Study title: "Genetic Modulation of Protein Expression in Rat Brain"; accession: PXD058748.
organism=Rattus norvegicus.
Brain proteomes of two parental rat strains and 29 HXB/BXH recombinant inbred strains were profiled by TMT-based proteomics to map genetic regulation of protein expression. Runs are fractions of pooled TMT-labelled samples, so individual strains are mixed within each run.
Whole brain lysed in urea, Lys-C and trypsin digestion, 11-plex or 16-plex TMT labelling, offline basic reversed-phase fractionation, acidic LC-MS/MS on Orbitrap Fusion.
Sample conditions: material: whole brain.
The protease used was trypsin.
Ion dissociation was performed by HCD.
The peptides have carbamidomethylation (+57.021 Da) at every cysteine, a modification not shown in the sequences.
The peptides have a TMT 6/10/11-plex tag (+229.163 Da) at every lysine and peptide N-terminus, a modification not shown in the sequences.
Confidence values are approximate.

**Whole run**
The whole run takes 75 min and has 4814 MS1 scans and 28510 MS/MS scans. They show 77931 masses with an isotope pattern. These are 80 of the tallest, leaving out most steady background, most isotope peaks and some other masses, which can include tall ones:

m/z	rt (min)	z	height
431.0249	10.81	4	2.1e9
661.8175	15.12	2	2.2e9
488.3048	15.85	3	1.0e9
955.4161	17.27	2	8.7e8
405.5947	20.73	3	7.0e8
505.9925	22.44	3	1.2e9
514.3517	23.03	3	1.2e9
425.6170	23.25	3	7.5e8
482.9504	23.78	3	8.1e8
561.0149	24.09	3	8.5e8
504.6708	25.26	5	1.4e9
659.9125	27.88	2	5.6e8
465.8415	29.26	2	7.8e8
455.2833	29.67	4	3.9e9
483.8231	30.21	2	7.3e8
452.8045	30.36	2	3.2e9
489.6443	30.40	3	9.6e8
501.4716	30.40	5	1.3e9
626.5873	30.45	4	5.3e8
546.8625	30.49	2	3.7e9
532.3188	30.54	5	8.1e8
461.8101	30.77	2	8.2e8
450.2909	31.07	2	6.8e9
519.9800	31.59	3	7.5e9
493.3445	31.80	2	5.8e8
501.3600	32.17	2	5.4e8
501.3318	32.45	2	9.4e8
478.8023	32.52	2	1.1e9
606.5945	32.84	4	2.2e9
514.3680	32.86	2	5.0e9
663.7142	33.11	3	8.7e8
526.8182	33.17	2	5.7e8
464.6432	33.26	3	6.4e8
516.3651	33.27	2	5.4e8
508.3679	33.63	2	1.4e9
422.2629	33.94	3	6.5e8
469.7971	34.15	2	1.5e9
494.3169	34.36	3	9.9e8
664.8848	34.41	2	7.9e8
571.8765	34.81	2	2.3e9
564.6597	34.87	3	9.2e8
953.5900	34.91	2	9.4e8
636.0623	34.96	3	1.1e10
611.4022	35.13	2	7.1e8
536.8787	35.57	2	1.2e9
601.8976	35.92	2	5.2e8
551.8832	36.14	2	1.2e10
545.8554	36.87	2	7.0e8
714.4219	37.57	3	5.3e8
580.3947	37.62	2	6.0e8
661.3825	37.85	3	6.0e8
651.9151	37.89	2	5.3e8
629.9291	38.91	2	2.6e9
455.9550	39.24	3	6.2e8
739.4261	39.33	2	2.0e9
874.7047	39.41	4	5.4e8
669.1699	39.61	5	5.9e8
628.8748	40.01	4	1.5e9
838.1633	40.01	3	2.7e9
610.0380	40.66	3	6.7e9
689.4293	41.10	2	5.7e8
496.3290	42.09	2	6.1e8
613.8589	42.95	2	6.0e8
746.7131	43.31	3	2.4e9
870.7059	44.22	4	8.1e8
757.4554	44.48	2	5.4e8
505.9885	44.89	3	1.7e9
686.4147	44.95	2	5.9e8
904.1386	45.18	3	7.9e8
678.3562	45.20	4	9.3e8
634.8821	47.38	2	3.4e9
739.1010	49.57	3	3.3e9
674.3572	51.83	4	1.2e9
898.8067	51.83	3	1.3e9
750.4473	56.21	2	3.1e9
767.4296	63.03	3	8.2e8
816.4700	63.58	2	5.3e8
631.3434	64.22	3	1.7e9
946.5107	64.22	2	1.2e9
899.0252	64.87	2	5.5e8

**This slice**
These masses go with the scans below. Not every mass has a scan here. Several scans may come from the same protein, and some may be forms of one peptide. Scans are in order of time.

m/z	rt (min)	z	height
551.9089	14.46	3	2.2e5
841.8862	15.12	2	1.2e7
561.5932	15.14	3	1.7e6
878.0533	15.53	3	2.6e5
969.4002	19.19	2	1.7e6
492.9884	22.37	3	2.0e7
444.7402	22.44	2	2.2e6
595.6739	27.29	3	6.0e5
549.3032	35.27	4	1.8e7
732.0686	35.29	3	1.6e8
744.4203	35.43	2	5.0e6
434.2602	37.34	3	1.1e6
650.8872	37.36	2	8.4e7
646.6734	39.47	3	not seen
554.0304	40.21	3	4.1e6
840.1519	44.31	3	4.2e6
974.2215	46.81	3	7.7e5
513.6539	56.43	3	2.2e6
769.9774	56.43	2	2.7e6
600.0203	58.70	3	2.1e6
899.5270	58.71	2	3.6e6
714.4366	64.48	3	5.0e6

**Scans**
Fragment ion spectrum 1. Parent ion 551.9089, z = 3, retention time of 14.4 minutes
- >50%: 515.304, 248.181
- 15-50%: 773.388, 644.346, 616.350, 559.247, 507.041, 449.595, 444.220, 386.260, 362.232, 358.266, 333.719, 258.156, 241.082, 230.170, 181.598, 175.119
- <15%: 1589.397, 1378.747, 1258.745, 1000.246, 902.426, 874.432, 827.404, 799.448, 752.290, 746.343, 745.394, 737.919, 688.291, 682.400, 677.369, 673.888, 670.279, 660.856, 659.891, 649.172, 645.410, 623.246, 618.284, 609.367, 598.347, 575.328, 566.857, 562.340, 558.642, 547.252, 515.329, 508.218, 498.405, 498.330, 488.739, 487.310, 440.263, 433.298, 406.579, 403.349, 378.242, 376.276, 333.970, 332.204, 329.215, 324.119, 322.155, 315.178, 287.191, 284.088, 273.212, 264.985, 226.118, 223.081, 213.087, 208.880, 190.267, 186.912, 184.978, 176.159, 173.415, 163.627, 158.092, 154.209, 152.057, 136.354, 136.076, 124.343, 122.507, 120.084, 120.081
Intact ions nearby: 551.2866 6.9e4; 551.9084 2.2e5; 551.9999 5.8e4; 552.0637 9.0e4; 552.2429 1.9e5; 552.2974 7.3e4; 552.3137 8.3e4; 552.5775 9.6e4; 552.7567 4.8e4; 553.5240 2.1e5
Peptide: GVEEEEEDGEM[Oxidation]R (very high)
Source protein: Small nuclear ribonucleoprotein F (Snrpf, A6IFZ1)
Assigned peaks: 158.092: y1-17, 175.119: y1, 230.170: intact tag, 258.156: y2-64, 287.191: b1, 322.155: y2, 358.266: a2, 386.260: b2, 444.220: y4-64, 487.310: a3, 508.218: y4, 515.304: b3, 559.247: y5-64, 616.350: a4, 623.246: y5, 644.346: b4, 688.291: y6-64, 745.394: a5, 752.290: y6, 773.388: b5, 874.432: a6, 902.426: b6

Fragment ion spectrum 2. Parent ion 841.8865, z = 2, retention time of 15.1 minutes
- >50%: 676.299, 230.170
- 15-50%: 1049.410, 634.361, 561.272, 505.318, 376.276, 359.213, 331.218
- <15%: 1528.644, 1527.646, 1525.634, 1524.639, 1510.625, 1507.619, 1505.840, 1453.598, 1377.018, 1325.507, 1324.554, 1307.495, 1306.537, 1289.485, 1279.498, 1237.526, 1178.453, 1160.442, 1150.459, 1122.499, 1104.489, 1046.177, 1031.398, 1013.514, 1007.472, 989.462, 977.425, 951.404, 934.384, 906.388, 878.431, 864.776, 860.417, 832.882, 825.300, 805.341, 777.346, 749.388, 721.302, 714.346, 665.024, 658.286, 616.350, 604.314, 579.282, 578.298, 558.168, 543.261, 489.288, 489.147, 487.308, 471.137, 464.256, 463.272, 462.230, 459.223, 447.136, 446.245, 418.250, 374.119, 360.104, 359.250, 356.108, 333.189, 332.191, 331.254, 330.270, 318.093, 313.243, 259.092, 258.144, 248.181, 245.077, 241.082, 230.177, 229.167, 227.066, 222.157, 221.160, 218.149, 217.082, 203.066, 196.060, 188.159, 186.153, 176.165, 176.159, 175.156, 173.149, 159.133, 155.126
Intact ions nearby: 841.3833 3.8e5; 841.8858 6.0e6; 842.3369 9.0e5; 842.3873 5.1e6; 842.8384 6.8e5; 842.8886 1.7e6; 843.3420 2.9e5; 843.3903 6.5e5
Peptide: ESDDEEDEEK (very high)
Source protein: Transmembrane protein 132B (Tmem132b, A0A0G2K3D9)
Assigned peaks: 203.066: SD internal, 217.082: DE-28 internal, 227.066: DE-18 internal, 230.170: intact tag, 241.082: EE-18 internal, 245.077: DE internal, 259.092: EE internal, 318.093: SDD internal, 331.218: a1, 356.108: DEE-18 internal, 359.213: b1, 359.250: y1-17, 360.104: DDE internal, 374.119: DEE internal, 376.276: y1, 418.250: a2, 446.245: b2, 447.136: SDDE internal, 487.308: y2-18, 489.147: DDEE internal, 505.318: y2, 543.261: b3-18, 561.272: b3, 616.350: y3-18, 634.361: y3, 658.286: b4-18, 676.299: b4, 749.388: y4, 777.346: a5, 805.341: b5, 832.882: precursor-18(2+), 860.417: y5-18, 878.431: y5, 906.388: a6, 934.384: b6, 989.462: y6-18, 1007.472: y6, 1031.398: b7-18, 1049.410: b7, 1104.489: y7-18, 1122.499: y7, 1150.459: a8, 1160.442: b8-18, 1178.453: b8, 1237.526: y8, 1279.498: a9, 1289.485: b9-18, 1306.537: y9-18, 1307.495: b9, 1324.554: y9

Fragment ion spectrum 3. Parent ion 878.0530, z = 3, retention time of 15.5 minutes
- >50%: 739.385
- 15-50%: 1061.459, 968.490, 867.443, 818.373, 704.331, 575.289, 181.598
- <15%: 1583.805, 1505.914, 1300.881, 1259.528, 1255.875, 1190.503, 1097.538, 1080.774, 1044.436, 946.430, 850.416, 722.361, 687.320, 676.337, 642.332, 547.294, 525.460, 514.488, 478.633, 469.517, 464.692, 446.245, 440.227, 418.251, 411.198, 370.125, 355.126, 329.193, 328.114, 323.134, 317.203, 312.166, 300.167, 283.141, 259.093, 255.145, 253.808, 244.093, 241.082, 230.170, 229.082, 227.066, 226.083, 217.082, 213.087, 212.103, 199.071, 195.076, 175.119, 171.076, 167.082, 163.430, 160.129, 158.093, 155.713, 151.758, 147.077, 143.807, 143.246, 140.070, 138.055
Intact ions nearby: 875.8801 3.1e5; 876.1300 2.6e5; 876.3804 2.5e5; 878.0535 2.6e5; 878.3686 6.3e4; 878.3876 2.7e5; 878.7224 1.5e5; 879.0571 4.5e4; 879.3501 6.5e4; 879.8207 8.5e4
Peptide: SEEENQDESEEETQPNAQGPR (very high)
Source protein: DNA mismatch repair protein (Msh6, D4A0U9)
Assigned peaks: 158.093: y1-17, 175.119: y1, 199.071: ES-18 internal, 212.103: PN internal, 217.082: ES internal, 226.083: EN-18 internal, 230.170: intact tag, 241.082: EE-18 internal, 244.093: EN internal, 255.145: y2-17, 259.093: EE internal, 283.141: PNA internal, 312.166: y3-17, 317.203: b1, 329.193: y3, 411.198: QPNA internal, 418.251: a2, 440.227: y4-17, 446.245: b2, 547.294: a3, 575.289: b3, 642.332: y6, 676.337: a4, 704.331: b4, 722.361: y7-17, 739.385: y7, 818.373: b5, 850.416: y8-17, 867.443: y8, 946.430: b6, 968.490: y9, 1044.436: b7-17, 1061.459: b7, 1097.538: y10, 1190.503: b8, 1259.528: b9-18

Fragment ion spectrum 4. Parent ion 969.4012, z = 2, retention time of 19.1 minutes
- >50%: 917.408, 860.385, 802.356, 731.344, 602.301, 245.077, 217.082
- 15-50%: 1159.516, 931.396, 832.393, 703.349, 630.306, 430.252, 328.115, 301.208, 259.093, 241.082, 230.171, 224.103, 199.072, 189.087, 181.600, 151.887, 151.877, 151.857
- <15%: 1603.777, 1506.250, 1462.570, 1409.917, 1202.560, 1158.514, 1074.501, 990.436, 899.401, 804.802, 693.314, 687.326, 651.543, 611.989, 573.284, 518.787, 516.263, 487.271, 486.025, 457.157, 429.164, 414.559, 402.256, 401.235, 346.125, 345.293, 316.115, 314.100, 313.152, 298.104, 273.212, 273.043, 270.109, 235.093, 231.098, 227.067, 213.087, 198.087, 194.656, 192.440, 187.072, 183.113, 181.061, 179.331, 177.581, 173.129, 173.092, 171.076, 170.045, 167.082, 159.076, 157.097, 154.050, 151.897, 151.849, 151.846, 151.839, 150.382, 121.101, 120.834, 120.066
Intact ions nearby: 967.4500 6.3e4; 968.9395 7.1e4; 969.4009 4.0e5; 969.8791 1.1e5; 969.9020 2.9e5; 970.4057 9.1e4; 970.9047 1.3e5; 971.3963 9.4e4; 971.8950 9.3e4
Peptide: AEGDEEGPSGASEEEDT (very high)
Source protein: Tripartite motif-containing protein 44 (Trim44, Q6QA27)
Assigned peaks: 120.066: y1, 217.082: y2-18, 230.171: intact tag, 235.093: y2, 273.212: a1, 298.104: EEG-18 internal, 301.208: b1, 313.152: PSGA internal, 316.115: EEG internal, 346.125: y3-18, 402.256: a2, 430.252: b2, 487.271: b3, 602.301: b4, 703.349: a5, 731.344: b5, 832.393: a6, 860.385: b6, 899.401: b7-18, 917.408: b7, 1158.514: b10, 1159.516: b10+i

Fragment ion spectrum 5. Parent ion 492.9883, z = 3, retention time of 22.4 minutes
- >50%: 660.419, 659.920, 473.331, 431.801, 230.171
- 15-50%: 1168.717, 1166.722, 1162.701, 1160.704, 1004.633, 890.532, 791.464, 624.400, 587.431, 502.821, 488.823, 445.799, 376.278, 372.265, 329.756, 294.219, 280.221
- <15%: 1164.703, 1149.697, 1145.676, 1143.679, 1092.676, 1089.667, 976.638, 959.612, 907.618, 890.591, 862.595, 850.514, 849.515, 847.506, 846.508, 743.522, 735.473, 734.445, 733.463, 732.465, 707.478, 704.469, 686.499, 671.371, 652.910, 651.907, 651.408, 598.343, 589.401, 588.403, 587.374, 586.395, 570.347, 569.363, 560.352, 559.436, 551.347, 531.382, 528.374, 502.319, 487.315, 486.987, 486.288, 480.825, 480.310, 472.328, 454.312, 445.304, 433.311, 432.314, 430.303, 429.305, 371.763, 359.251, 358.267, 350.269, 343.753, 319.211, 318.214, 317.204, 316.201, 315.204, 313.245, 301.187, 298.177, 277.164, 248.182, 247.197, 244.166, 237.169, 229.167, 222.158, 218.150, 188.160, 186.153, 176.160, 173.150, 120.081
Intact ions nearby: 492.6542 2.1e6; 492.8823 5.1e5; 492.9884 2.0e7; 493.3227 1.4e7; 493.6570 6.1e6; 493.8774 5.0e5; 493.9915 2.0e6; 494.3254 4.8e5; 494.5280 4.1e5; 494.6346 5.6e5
Peptide: KVGFNPK (very high)
Source protein: G1 to S phase transition 1 (Gspt1, M0RC00)
Assigned peaks: 120.081: F immonium, 230.171: intact tag, 237.169: y2(2+), 294.219: b1(2+), 343.753: b2(2+), 358.267: y1-18, 359.251: y1-17, 372.265: b3(2+), 376.278: y1, 445.799: b4(2+), 473.331: y2, 486.987: precursor-18(3+), 487.315: precursor-17(3+), 502.821: b5(2+), 551.347: b6(2+), 559.436: a1, 569.363: y3-18, 570.347: y3-17, 587.374: y3, 587.431: b1, 686.499: b2, 734.445: y4, 743.522: b3, 791.464: y5, 862.595: a4, 890.532: y6, 890.591: b4, 976.638: a5, 1004.633: b5

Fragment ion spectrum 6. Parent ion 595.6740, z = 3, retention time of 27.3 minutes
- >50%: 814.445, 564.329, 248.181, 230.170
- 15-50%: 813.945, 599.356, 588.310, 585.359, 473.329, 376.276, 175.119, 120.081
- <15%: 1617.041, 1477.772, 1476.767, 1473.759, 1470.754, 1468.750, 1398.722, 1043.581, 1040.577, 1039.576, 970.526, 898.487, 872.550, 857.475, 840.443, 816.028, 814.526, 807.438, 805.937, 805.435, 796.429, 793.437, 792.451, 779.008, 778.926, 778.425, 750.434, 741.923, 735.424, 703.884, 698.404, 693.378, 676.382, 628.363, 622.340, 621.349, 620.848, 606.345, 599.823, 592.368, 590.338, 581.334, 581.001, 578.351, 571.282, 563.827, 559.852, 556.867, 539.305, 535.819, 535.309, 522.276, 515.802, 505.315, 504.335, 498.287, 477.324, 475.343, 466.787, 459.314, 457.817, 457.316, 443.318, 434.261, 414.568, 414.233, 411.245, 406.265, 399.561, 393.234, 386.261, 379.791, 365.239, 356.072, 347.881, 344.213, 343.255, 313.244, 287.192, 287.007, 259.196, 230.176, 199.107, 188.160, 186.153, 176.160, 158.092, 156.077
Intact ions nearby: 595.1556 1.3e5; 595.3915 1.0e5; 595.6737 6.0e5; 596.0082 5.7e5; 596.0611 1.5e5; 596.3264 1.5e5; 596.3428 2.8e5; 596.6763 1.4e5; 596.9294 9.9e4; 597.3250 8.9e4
Peptide: GFTASFKPTSQR (very high)
Source protein: Zinc finger protein 280D (Zfp280d, A0ABK0LVH6)
Assigned peaks: 120.081: F immonium, 158.092: y1-17, 175.119: y1, 230.170: intact tag, 259.196: a1, 287.192: b1, 406.265: a2, 434.261: b2, 535.309: b3, 571.282: y5-17, 578.351: a4, 581.334: y8-18(2+), 588.310: y5, 590.338: y8(2+), 592.368: SFK internal, 599.356: b7(2+), 606.345: b4, 676.382: y10(2+), 693.378: b5, 698.404: b9(2+), 741.923: b10(2+), 840.443: b6

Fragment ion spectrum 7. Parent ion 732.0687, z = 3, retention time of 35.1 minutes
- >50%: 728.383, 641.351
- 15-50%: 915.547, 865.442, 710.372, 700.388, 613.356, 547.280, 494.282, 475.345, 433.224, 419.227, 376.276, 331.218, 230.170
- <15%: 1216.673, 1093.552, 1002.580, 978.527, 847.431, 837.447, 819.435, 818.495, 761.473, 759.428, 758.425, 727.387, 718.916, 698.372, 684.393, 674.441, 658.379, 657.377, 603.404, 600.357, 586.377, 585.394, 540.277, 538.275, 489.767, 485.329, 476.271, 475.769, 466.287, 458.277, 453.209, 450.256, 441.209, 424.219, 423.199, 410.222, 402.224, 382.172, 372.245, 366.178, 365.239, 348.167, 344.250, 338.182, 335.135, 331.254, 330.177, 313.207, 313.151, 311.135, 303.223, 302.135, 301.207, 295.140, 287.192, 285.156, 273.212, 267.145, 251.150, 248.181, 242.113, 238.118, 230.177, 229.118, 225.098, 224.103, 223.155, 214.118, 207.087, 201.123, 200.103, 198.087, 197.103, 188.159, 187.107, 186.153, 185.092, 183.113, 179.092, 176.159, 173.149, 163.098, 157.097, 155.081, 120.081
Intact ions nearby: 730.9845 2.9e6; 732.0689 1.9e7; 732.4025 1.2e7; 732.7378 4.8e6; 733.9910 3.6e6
Peptide: TYFSHIDVSPGSAQVK (very high)
Source protein: Hemoglobin subunit alpha-1/2 (Hba1, P01946) (or a close relative)
Assigned peaks: 120.081: F immonium, 155.081: PG internal, 157.097: SP-28 internal, 185.092: SP internal, 187.107: VS internal, 197.103: SH-28 internal, 200.103: AQ internal, 201.123: ID-28 internal, 207.087: SH-18 internal, 223.155: HI-28 internal, 224.103: SPG-18 internal, 225.098: SH internal, 229.118: ID internal, 230.170: intact tag, 242.113: SPG internal, 251.150: HI internal, 302.135: DVS internal, 303.223: a1, 313.151: PGSA internal, 331.218: b1, 338.182: SHI internal, 366.178: HID internal, 376.276: y1, 424.219: b5-18(2+), 433.224: b5(2+), 441.209: PGSAQ internal, 453.209: SHID internal, 458.277: y7(2+), 466.287: a2, 475.345: y2, 476.271: b2-18, 489.767: b6(2+), 494.282: b2, 538.275: b7-18(2+), 540.277: PGSAQV internal, 547.280: b7(2+), 585.394: y3-18, 586.377: y3-17, 603.404: y3, 613.356: a3, 641.351: b3, 674.441: y4, 700.388: a4, 710.372: b4-18, 728.383: b4, 761.473: y5, 818.495: y6, 837.447: a5, 847.431: b5-18, 865.442: b5, 915.547: y7, 978.527: b6, 1002.580: y8, 1093.552: b7, 1216.673: y10

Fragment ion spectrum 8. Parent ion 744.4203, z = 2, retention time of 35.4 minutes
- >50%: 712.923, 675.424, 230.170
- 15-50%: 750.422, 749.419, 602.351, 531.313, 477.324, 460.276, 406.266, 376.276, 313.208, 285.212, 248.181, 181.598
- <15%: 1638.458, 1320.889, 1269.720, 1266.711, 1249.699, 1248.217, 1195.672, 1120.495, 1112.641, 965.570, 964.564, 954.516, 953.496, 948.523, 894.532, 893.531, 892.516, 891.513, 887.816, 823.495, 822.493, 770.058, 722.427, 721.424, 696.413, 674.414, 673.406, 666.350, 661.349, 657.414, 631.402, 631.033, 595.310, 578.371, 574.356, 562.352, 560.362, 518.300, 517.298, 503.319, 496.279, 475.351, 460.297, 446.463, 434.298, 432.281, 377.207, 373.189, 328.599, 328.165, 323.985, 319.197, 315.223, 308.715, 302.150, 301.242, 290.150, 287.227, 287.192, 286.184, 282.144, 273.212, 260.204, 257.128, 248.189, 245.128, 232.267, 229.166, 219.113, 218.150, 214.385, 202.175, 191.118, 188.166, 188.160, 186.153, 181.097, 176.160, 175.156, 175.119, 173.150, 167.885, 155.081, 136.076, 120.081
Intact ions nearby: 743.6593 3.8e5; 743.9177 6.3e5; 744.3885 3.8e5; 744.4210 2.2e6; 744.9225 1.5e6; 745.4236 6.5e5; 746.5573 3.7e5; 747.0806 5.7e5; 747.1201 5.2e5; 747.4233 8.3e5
Peptide: M[Oxidation]FAAFPTTK (very high)
Source protein: Hemoglobin subunit alpha-1/2 (Hba1, P01946) (or a close relative)
Assigned peaks: 120.081: F immonium, 230.170: intact tag, 290.150: FAA internal, 376.276: y1, 377.207: b1, 460.276: b2-64, 460.297: y2-17, 477.324: y2, 496.279: a2, 531.313: b3-64, 560.362: y3-18, 578.371: y3, 595.310: b3, 602.351: b4-64, 657.414: y4-18, 666.350: b4, 675.424: y4, 749.419: b5-64, 822.493: y5, 893.531: y6, 964.564: y7

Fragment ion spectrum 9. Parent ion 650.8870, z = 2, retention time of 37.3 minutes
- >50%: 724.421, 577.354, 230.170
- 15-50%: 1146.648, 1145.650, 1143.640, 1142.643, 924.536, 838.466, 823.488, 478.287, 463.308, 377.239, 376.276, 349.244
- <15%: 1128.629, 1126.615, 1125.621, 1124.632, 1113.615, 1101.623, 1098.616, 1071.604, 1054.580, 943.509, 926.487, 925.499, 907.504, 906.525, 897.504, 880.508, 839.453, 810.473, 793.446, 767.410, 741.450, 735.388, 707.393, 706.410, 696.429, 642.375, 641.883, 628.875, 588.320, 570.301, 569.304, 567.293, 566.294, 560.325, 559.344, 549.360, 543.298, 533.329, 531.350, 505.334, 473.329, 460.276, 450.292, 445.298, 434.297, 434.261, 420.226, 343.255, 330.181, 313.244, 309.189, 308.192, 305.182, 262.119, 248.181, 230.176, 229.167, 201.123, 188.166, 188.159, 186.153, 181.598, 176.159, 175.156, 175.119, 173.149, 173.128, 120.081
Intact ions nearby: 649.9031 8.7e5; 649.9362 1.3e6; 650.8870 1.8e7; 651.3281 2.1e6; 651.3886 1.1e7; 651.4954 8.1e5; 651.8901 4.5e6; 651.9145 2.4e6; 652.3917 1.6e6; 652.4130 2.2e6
Peptide: FTVFNSK (very high)
Source protein: Embigin (Emb, O88775)
Assigned peaks: 120.081: F immonium, 173.128: TV-28 internal, 201.123: TV internal, 230.170: intact tag, 262.119: FN internal, 349.244: a1, 376.276: y1, 377.239: b1, 445.298: y2-18, 450.292: a2, 460.276: b2-18, 463.308: y2, 478.287: b2, 549.360: a3, 559.344: b3-18, 560.325: y3-17, 577.354: b3, 641.883: precursor-18(2+), 642.375: precursor-17(2+), 696.429: a4, 706.410: b4-18, 707.393: y4-17, 724.421: b4, 810.473: a5, 823.488: y5, 838.466: b5, 897.504: a6, 906.525: y6-18, 924.536: y6, 925.499: b6

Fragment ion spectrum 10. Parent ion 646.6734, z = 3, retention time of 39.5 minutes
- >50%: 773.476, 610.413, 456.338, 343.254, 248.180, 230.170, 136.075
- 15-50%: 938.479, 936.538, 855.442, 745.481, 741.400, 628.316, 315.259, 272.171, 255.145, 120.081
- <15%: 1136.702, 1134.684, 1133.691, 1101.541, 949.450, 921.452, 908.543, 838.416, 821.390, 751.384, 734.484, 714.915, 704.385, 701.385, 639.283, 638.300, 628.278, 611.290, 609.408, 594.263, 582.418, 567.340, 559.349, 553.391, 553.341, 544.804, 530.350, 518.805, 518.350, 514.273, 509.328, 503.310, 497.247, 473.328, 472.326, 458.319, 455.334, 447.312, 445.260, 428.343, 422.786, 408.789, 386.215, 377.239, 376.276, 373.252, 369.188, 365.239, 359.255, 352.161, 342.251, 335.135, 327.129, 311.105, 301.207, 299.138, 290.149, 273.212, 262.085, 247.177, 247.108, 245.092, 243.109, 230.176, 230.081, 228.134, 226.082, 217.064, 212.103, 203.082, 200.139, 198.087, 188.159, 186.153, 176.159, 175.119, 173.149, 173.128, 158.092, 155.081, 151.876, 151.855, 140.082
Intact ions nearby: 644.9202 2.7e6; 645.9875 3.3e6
Peptide: LLPGYYM[Oxidation]NLNQNPR (very high)
Source protein: Phosphatidylinositol 4-phosphate 5-kinase type-1 gamma (Pip5k1c, Q5I6B8) (or a close relative)
Assigned peaks: 136.075: Y immonium, 155.081: PG internal, 158.092: y1-17, 175.119: y1, 200.139: NL-28 internal, 212.103: NP internal, 228.134: NL internal, 230.170: intact tag, 243.109: NQ internal, 255.145: y2-17, 262.085: M[Oxidation]N internal, 272.171: y2, 311.105: YM[Oxidation] internal, 315.259: a1, 343.254: b1, 369.188: y3-17, 386.215: y3, 428.343: a2, 456.338: b2, 497.247: y4-17, 514.273: y4, 553.391: b3, 582.418: a4, 610.413: b4, 611.290: y5-17, 628.316: y5, 741.400: y6, 745.481: a5, 773.476: b5, 838.416: y7-17, 855.442: y7, 908.543: a6, 936.538: b6, 938.479: y8-64, 1101.541: y9-64

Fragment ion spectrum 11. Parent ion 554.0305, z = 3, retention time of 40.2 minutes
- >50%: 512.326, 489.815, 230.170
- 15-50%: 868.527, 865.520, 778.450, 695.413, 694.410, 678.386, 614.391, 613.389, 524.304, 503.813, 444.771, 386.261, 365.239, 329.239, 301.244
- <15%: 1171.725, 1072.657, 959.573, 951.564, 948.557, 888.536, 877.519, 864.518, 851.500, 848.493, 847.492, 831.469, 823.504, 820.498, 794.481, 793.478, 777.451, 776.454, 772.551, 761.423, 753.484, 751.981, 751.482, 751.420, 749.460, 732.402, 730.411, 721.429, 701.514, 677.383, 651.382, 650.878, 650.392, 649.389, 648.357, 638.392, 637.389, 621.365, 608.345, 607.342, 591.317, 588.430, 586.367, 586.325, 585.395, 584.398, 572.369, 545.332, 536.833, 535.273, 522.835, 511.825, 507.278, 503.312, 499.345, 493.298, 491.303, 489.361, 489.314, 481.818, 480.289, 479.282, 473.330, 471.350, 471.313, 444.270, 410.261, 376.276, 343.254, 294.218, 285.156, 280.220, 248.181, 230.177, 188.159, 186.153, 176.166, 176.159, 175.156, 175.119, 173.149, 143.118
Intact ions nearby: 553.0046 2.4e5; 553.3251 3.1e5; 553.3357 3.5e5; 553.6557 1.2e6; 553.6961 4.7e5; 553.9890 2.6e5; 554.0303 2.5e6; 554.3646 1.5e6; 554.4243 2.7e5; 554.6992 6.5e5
Peptide: KWDALVIK (high)
Source protein: StAR-related lipid transfer protein 7, mitochondrial (Stard7, A0A8I6ATX5)
Assigned peaks: 230.170: intact tag, 294.218: b1(2+), 376.276: y1, 444.771: b3(2+), 471.350: y2-18, 480.289: b4(2+), 489.361: y2, 536.833: b5(2+), 586.367: b6(2+), 588.430: y3, 701.514: y4, 772.551: y5, 888.536: b3, 959.573: b4, 1072.657: b5, 1171.725: b6

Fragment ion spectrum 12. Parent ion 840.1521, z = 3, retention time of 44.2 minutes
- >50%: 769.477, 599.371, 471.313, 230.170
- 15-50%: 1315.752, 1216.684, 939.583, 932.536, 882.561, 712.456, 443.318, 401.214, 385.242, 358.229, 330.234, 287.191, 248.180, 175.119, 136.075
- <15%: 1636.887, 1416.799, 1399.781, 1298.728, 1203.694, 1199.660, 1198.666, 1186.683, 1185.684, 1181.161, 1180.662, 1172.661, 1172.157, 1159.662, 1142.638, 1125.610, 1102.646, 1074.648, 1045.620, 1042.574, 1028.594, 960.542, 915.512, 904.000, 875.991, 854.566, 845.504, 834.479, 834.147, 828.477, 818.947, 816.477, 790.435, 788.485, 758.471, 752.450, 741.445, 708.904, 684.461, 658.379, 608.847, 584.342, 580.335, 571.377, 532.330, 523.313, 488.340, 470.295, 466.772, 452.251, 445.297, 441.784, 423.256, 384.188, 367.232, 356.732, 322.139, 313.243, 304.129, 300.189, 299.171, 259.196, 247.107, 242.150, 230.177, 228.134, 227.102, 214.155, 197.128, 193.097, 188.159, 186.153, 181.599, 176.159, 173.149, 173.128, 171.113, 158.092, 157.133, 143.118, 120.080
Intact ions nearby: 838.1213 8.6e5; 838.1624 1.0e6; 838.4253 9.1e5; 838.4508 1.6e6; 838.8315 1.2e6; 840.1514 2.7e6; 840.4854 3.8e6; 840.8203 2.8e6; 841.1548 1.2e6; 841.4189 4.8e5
Peptide: GAIQLGIGYTVGNLSSKPER (very high)
Source protein: Phosphatidylinositol 4-phosphate 5-kinase type-1 gamma (Pip5k1c, Q5I6B8)
Assigned peaks: 136.075: Y immonium, 143.118: LG-28 internal, 158.092: y1-17, 171.113: LG internal, 175.119: y1, 214.155: IQ-28 internal, 227.102: PE internal, 228.134: NL internal, 230.170: intact tag, 242.150: IQ internal, 259.196: a1, 287.191: b1, 299.171: QLG internal, 304.129: GYT-18 internal, 322.139: GYT internal, 330.234: a2, 358.229: b2, 384.188: y3-17, 401.214: y3, 423.256: y5(2+), 443.318: a3, 445.297: SK internal, 466.772: y6(2+), 471.313: b3, 523.313: y7(2+), 532.330: SSK internal, 571.377: a4, 580.335: y8(2+), 599.371: b4, 608.847: y9(2+), 658.379: y10(2+), 684.461: a5, 708.904: y11(2+), 712.456: b5, 741.445: y4-17, 752.450: b6-17, 758.471: y4, 769.477: b6, 790.435: y12(2+), 818.947: y13(2+), 828.477: y5-17, 834.147: precursor-18(3+), 834.479: precursor-17(3+), 845.504: y5, 854.566: a7, 882.561: b7, 904.000: y15(2+), 915.512: y6-17, 932.536: y6, 939.583: b8, 960.542: y16(2+), 1028.594: y7-17, 1045.620: y7, 1074.648: a9, 1102.646: b9, 1142.638: y8-17, 1159.662: y8, 1172.661: b19(2+), 1185.684: b10-18, 1186.683: b10-18+i, 1198.666: y9-18, 1199.660: y9-17, 1203.694: b10, 1216.684: y9, 1298.728: y10-17, 1315.752: y10, 1399.781: y11-17, 1416.799: y11, 1636.887: y13

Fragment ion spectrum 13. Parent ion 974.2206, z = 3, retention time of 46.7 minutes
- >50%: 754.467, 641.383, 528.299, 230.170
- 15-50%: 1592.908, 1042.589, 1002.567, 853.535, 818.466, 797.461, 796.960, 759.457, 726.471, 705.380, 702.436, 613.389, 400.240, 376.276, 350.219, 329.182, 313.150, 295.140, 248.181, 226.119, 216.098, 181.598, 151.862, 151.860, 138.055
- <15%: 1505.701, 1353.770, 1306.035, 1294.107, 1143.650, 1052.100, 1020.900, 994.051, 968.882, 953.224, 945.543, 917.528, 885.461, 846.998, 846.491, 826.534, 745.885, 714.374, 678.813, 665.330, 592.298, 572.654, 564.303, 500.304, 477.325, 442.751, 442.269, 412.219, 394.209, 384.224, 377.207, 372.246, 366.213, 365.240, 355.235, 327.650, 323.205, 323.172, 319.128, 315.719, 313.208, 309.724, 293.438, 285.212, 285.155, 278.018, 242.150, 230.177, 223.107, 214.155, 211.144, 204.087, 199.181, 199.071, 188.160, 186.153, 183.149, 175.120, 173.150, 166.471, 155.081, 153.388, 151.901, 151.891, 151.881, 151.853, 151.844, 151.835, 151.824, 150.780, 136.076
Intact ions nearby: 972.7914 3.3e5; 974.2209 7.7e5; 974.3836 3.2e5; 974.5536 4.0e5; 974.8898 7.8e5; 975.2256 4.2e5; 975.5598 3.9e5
Peptide: M[Oxidation]SQLLVPGASVPSPLRPWGPQTK (very high)
Source protein: Synapsin-3 (Syn3, O70441)
Assigned peaks: 216.098: GAS internal, 226.119: PGA internal, 230.170: intact tag, 313.150: PGAS internal, 329.182: SQL internal, 355.235: QLL internal, 376.276: y1, 377.207: b1, 400.240: b2-64, 412.219: PGASV internal, 442.269: SQLL internal, 477.325: y2, 528.299: b3-64, 564.303: a3, 592.298: b3, 641.383: b4-64, 702.436: y4, 705.380: b4, 754.467: b5-64, 759.457: y5, 796.960: y12(2+), 797.461: y12(2+)+i, 818.466: b5, 846.491: y13(2+), 846.998: y13(2+)+i, 853.535: b6-64, 917.528: b6, 945.543: y6, 994.051: y17-17(2+), 1002.567: y17(2+), 1042.589: y7, 1052.100: y18(2+), 1592.908: y12

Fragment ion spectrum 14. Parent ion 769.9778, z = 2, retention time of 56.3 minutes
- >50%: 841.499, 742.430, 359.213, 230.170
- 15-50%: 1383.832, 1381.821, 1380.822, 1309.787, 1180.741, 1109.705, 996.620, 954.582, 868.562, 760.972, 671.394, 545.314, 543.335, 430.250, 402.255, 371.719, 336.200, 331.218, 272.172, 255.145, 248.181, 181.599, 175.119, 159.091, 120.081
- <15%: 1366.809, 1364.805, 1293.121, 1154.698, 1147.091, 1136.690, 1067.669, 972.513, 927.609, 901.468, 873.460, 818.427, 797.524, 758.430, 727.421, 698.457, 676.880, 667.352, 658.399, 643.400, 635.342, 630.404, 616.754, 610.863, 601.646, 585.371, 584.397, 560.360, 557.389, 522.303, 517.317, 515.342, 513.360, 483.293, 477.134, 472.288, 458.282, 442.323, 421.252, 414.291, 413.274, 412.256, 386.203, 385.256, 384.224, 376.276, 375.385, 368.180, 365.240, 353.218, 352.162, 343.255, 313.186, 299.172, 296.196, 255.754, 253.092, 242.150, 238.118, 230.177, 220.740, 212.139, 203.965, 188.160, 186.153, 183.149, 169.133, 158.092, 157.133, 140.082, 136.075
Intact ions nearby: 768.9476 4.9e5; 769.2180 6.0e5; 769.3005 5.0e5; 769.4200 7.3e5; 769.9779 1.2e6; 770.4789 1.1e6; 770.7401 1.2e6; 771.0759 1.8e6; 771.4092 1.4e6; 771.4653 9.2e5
Peptide: EALQAVILSLPR (very high)
Source protein: IQ motif and SEC7 domain-containing protein 3 (Iqsec3, Q76M68)
Assigned peaks: 158.092: y1-17, 175.119: y1, 230.170: intact tag, 242.150: LQ internal, 255.145: y2-17, 272.172: y2, 299.172: QAV internal, 313.186: ALQ internal, 331.218: a1, 359.213: b1, 384.224: ALQA internal, 385.256: y3, 402.255: a2, 412.256: LQAV internal, 413.274: VILS internal, 430.250: b2, 472.288: y4, 515.342: a3, 543.335: b3, 585.371: y5, 643.400: a4, 671.394: b4, 698.457: y6, 742.430: b5, 760.972: precursor-18(2+), 797.524: y7, 841.499: b6, 868.562: y8, 954.582: b7, 996.620: y9, 1067.669: b8, 1109.705: y10, 1136.690: b9-18, 1154.698: b9, 1180.741: y11

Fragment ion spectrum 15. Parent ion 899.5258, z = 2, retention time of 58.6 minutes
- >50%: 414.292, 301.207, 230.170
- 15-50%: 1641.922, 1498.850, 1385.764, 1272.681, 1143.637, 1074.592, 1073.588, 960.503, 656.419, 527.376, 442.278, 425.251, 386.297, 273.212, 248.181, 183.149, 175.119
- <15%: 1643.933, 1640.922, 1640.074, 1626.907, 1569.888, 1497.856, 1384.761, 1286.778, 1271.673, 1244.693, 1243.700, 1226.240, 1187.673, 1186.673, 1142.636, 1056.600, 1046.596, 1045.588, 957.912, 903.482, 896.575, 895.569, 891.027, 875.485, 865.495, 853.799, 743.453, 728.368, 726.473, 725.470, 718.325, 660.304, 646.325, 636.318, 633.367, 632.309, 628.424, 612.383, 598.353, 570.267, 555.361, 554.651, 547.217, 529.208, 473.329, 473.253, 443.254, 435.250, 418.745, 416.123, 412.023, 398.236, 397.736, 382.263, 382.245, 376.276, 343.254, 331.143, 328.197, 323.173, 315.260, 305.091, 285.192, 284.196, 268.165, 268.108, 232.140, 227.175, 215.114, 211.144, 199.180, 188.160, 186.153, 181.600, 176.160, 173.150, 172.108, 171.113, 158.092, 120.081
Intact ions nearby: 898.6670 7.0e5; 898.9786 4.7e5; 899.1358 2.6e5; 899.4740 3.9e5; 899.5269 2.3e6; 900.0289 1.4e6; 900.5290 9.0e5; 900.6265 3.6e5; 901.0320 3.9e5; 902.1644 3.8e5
Peptide: ALLESCGLLGLPLGR (very high)
Source protein: IQ motif and SEC7 domain-containing protein 3 (Iqsec3, Q76M68)
Assigned peaks: 158.092: y1-17, 171.113: GL internal, 175.119: y1, 183.149: LP-28 internal, 199.180: LL-28 internal, 211.144: LP internal, 215.114: y2-17, 227.175: LL internal, 230.170: intact tag, 232.140: y2, 268.165: GLP internal, 273.212: a1, 284.196: GLL internal, 301.207: b1, 305.091: SCG internal, 328.197: y3-17, 331.143: CGL internal, 386.297: a2, 414.292: b2, 425.251: y4-17, 442.278: y4, 443.254: LLES internal, 527.376: b3, 555.361: y5, 612.383: y6, 628.424: a4, 656.419: b4, 725.470: y7, 743.453: b5, 875.485: a6, 895.569: y9, 903.482: b6, 960.503: b7, 1045.588: a8, 1073.588: b8, 1142.636: y11, 1186.673: b9, 1187.673: b9+i, 1243.700: b10, 1271.673: y12, 1384.761: y13, 1497.856: y14

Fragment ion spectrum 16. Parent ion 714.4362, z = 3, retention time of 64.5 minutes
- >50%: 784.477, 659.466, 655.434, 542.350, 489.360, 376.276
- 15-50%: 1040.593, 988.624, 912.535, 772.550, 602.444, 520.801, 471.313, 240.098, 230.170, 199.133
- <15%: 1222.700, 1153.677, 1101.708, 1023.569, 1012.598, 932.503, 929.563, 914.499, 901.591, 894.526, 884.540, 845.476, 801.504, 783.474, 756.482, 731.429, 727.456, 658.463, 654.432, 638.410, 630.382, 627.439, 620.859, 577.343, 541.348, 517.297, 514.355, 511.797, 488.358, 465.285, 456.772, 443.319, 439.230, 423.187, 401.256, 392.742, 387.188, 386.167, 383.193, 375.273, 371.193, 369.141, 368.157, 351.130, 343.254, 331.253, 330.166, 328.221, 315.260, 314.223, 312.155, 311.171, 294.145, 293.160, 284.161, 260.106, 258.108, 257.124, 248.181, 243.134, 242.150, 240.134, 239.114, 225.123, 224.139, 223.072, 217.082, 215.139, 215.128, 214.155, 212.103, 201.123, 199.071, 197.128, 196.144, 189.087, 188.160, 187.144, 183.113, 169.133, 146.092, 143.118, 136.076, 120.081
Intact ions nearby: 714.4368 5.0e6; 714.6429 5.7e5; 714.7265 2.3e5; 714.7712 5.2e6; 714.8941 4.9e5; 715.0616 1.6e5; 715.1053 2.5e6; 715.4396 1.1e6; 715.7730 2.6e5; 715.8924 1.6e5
Peptide: LQAIEQQLSELGLLK (very high)
Source protein: Glutaminyl-peptide cyclotransferase (Qpct, D4AC85)
Assigned peaks: 183.113: LS-18 internal, 189.087: SE-28 internal, 199.071: SE-18 internal, 201.123: LS internal, 214.155: QL-28 internal, 215.139: IE-28 internal, 217.082: SE internal, 225.123: IE-18 internal, 230.170: intact tag, 240.098: EQ-18 internal, 242.150: QL internal, 243.134: IE internal, 257.124: QQ internal, 258.108: EQ internal, 312.155: LSE-18 internal, 315.260: a1, 330.166: LSE internal, 343.254: b1, 368.157: EQQ-18 internal, 371.193: IEQ internal, 376.276: y1, 386.167: EQQ internal, 387.188: SELG internal, 443.319: a2, 471.313: b2, 489.360: y2, 514.355: a3, 542.350: b3, 602.444: y3, 627.439: a4, 638.410: b4-17, 655.434: b4, 659.466: y4, 756.482: a5, 772.550: y5, 784.477: b5, 884.540: a6, 894.526: b6-18, 901.591: y6, 912.535: b6, 988.624: y7, 1012.598: a7, 1023.569: b7-17, 1040.593: b7, 1101.708: y8, 1153.677: b8, 1222.700: b9-18

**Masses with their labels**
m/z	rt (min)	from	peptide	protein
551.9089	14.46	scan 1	GVEEEEEDGEM[Oxidation]R	Snrpf
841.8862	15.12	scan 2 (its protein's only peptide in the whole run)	ESDDEEDEEK	Tmem132b (rests on one peptide)
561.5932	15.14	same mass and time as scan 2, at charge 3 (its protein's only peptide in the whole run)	ESDDEEDEEK	Tmem132b (rests on one peptide)
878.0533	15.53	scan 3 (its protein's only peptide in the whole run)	SEEENQDESEEETQPNAQGPR	Msh6 (rests on one peptide)
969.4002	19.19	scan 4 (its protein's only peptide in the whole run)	AEGDEEGPSGASEEEDT	Trim44 (rests on one peptide)
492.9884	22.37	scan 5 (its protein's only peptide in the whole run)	KVGFNPK	Gspt1 (rests on one peptide)
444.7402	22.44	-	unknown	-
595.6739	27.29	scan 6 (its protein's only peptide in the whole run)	GFTASFKPTSQR	Zfp280d (rests on one peptide)
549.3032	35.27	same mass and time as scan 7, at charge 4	TYFSHIDVSPGSAQVK	Hba1 (or a close relative)
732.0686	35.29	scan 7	TYFSHIDVSPGSAQVK	Hba1 (or a close relative)
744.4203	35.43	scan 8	M[Oxidation]FAAFPTTK	Hba1 (or a close relative)
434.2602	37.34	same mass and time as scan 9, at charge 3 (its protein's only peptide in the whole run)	FTVFNSK	Emb (rests on one peptide)
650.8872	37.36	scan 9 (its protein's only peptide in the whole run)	FTVFNSK	Emb (rests on one peptide)
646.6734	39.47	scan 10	LLPGYYM[Oxidation]NLNQNPR	Pip5k1c (or a close relative)
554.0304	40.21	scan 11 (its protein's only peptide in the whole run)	KWDALVIK	Stard7 (rests on one peptide)
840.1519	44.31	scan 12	GAIQLGIGYTVGNLSSKPER	Pip5k1c
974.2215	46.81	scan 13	M[Oxidation]SQLLVPGASVPSPLRPWGPQTK	Syn3
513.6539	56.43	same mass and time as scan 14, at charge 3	EALQAVILSLPR	Iqsec3
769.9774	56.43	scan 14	EALQAVILSLPR	Iqsec3
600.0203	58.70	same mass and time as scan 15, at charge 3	ALLESCGLLGLPLGR	Iqsec3
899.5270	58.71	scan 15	ALLESCGLLGLPLGR	Iqsec3
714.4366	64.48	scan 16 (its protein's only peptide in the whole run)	LQAIEQQLSELGLLK	Qpct (rests on one peptide)

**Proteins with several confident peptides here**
- Scans 7 and 8: 2 peptides of Hemoglobin subunit alpha-1/2 (Hba1, P01946). These scans cover residues 33-57 of its 142 residues.
- Scans 10 and 12: 2 peptides of Phosphatidylinositol 4-phosphate 5-kinase type-1 gamma (Pip5k1c, Q5I6B8). These scans cover residues 81-100 and 201-214 of its 688 residues. 1 of the peptides could also come from a close relative.
- Scans 14 and 15: 2 peptides of IQ motif and SEC7 domain-containing protein 3 (Iqsec3, Q76M68). These scans cover residues 365-379 and 622-633 of its 1194 residues.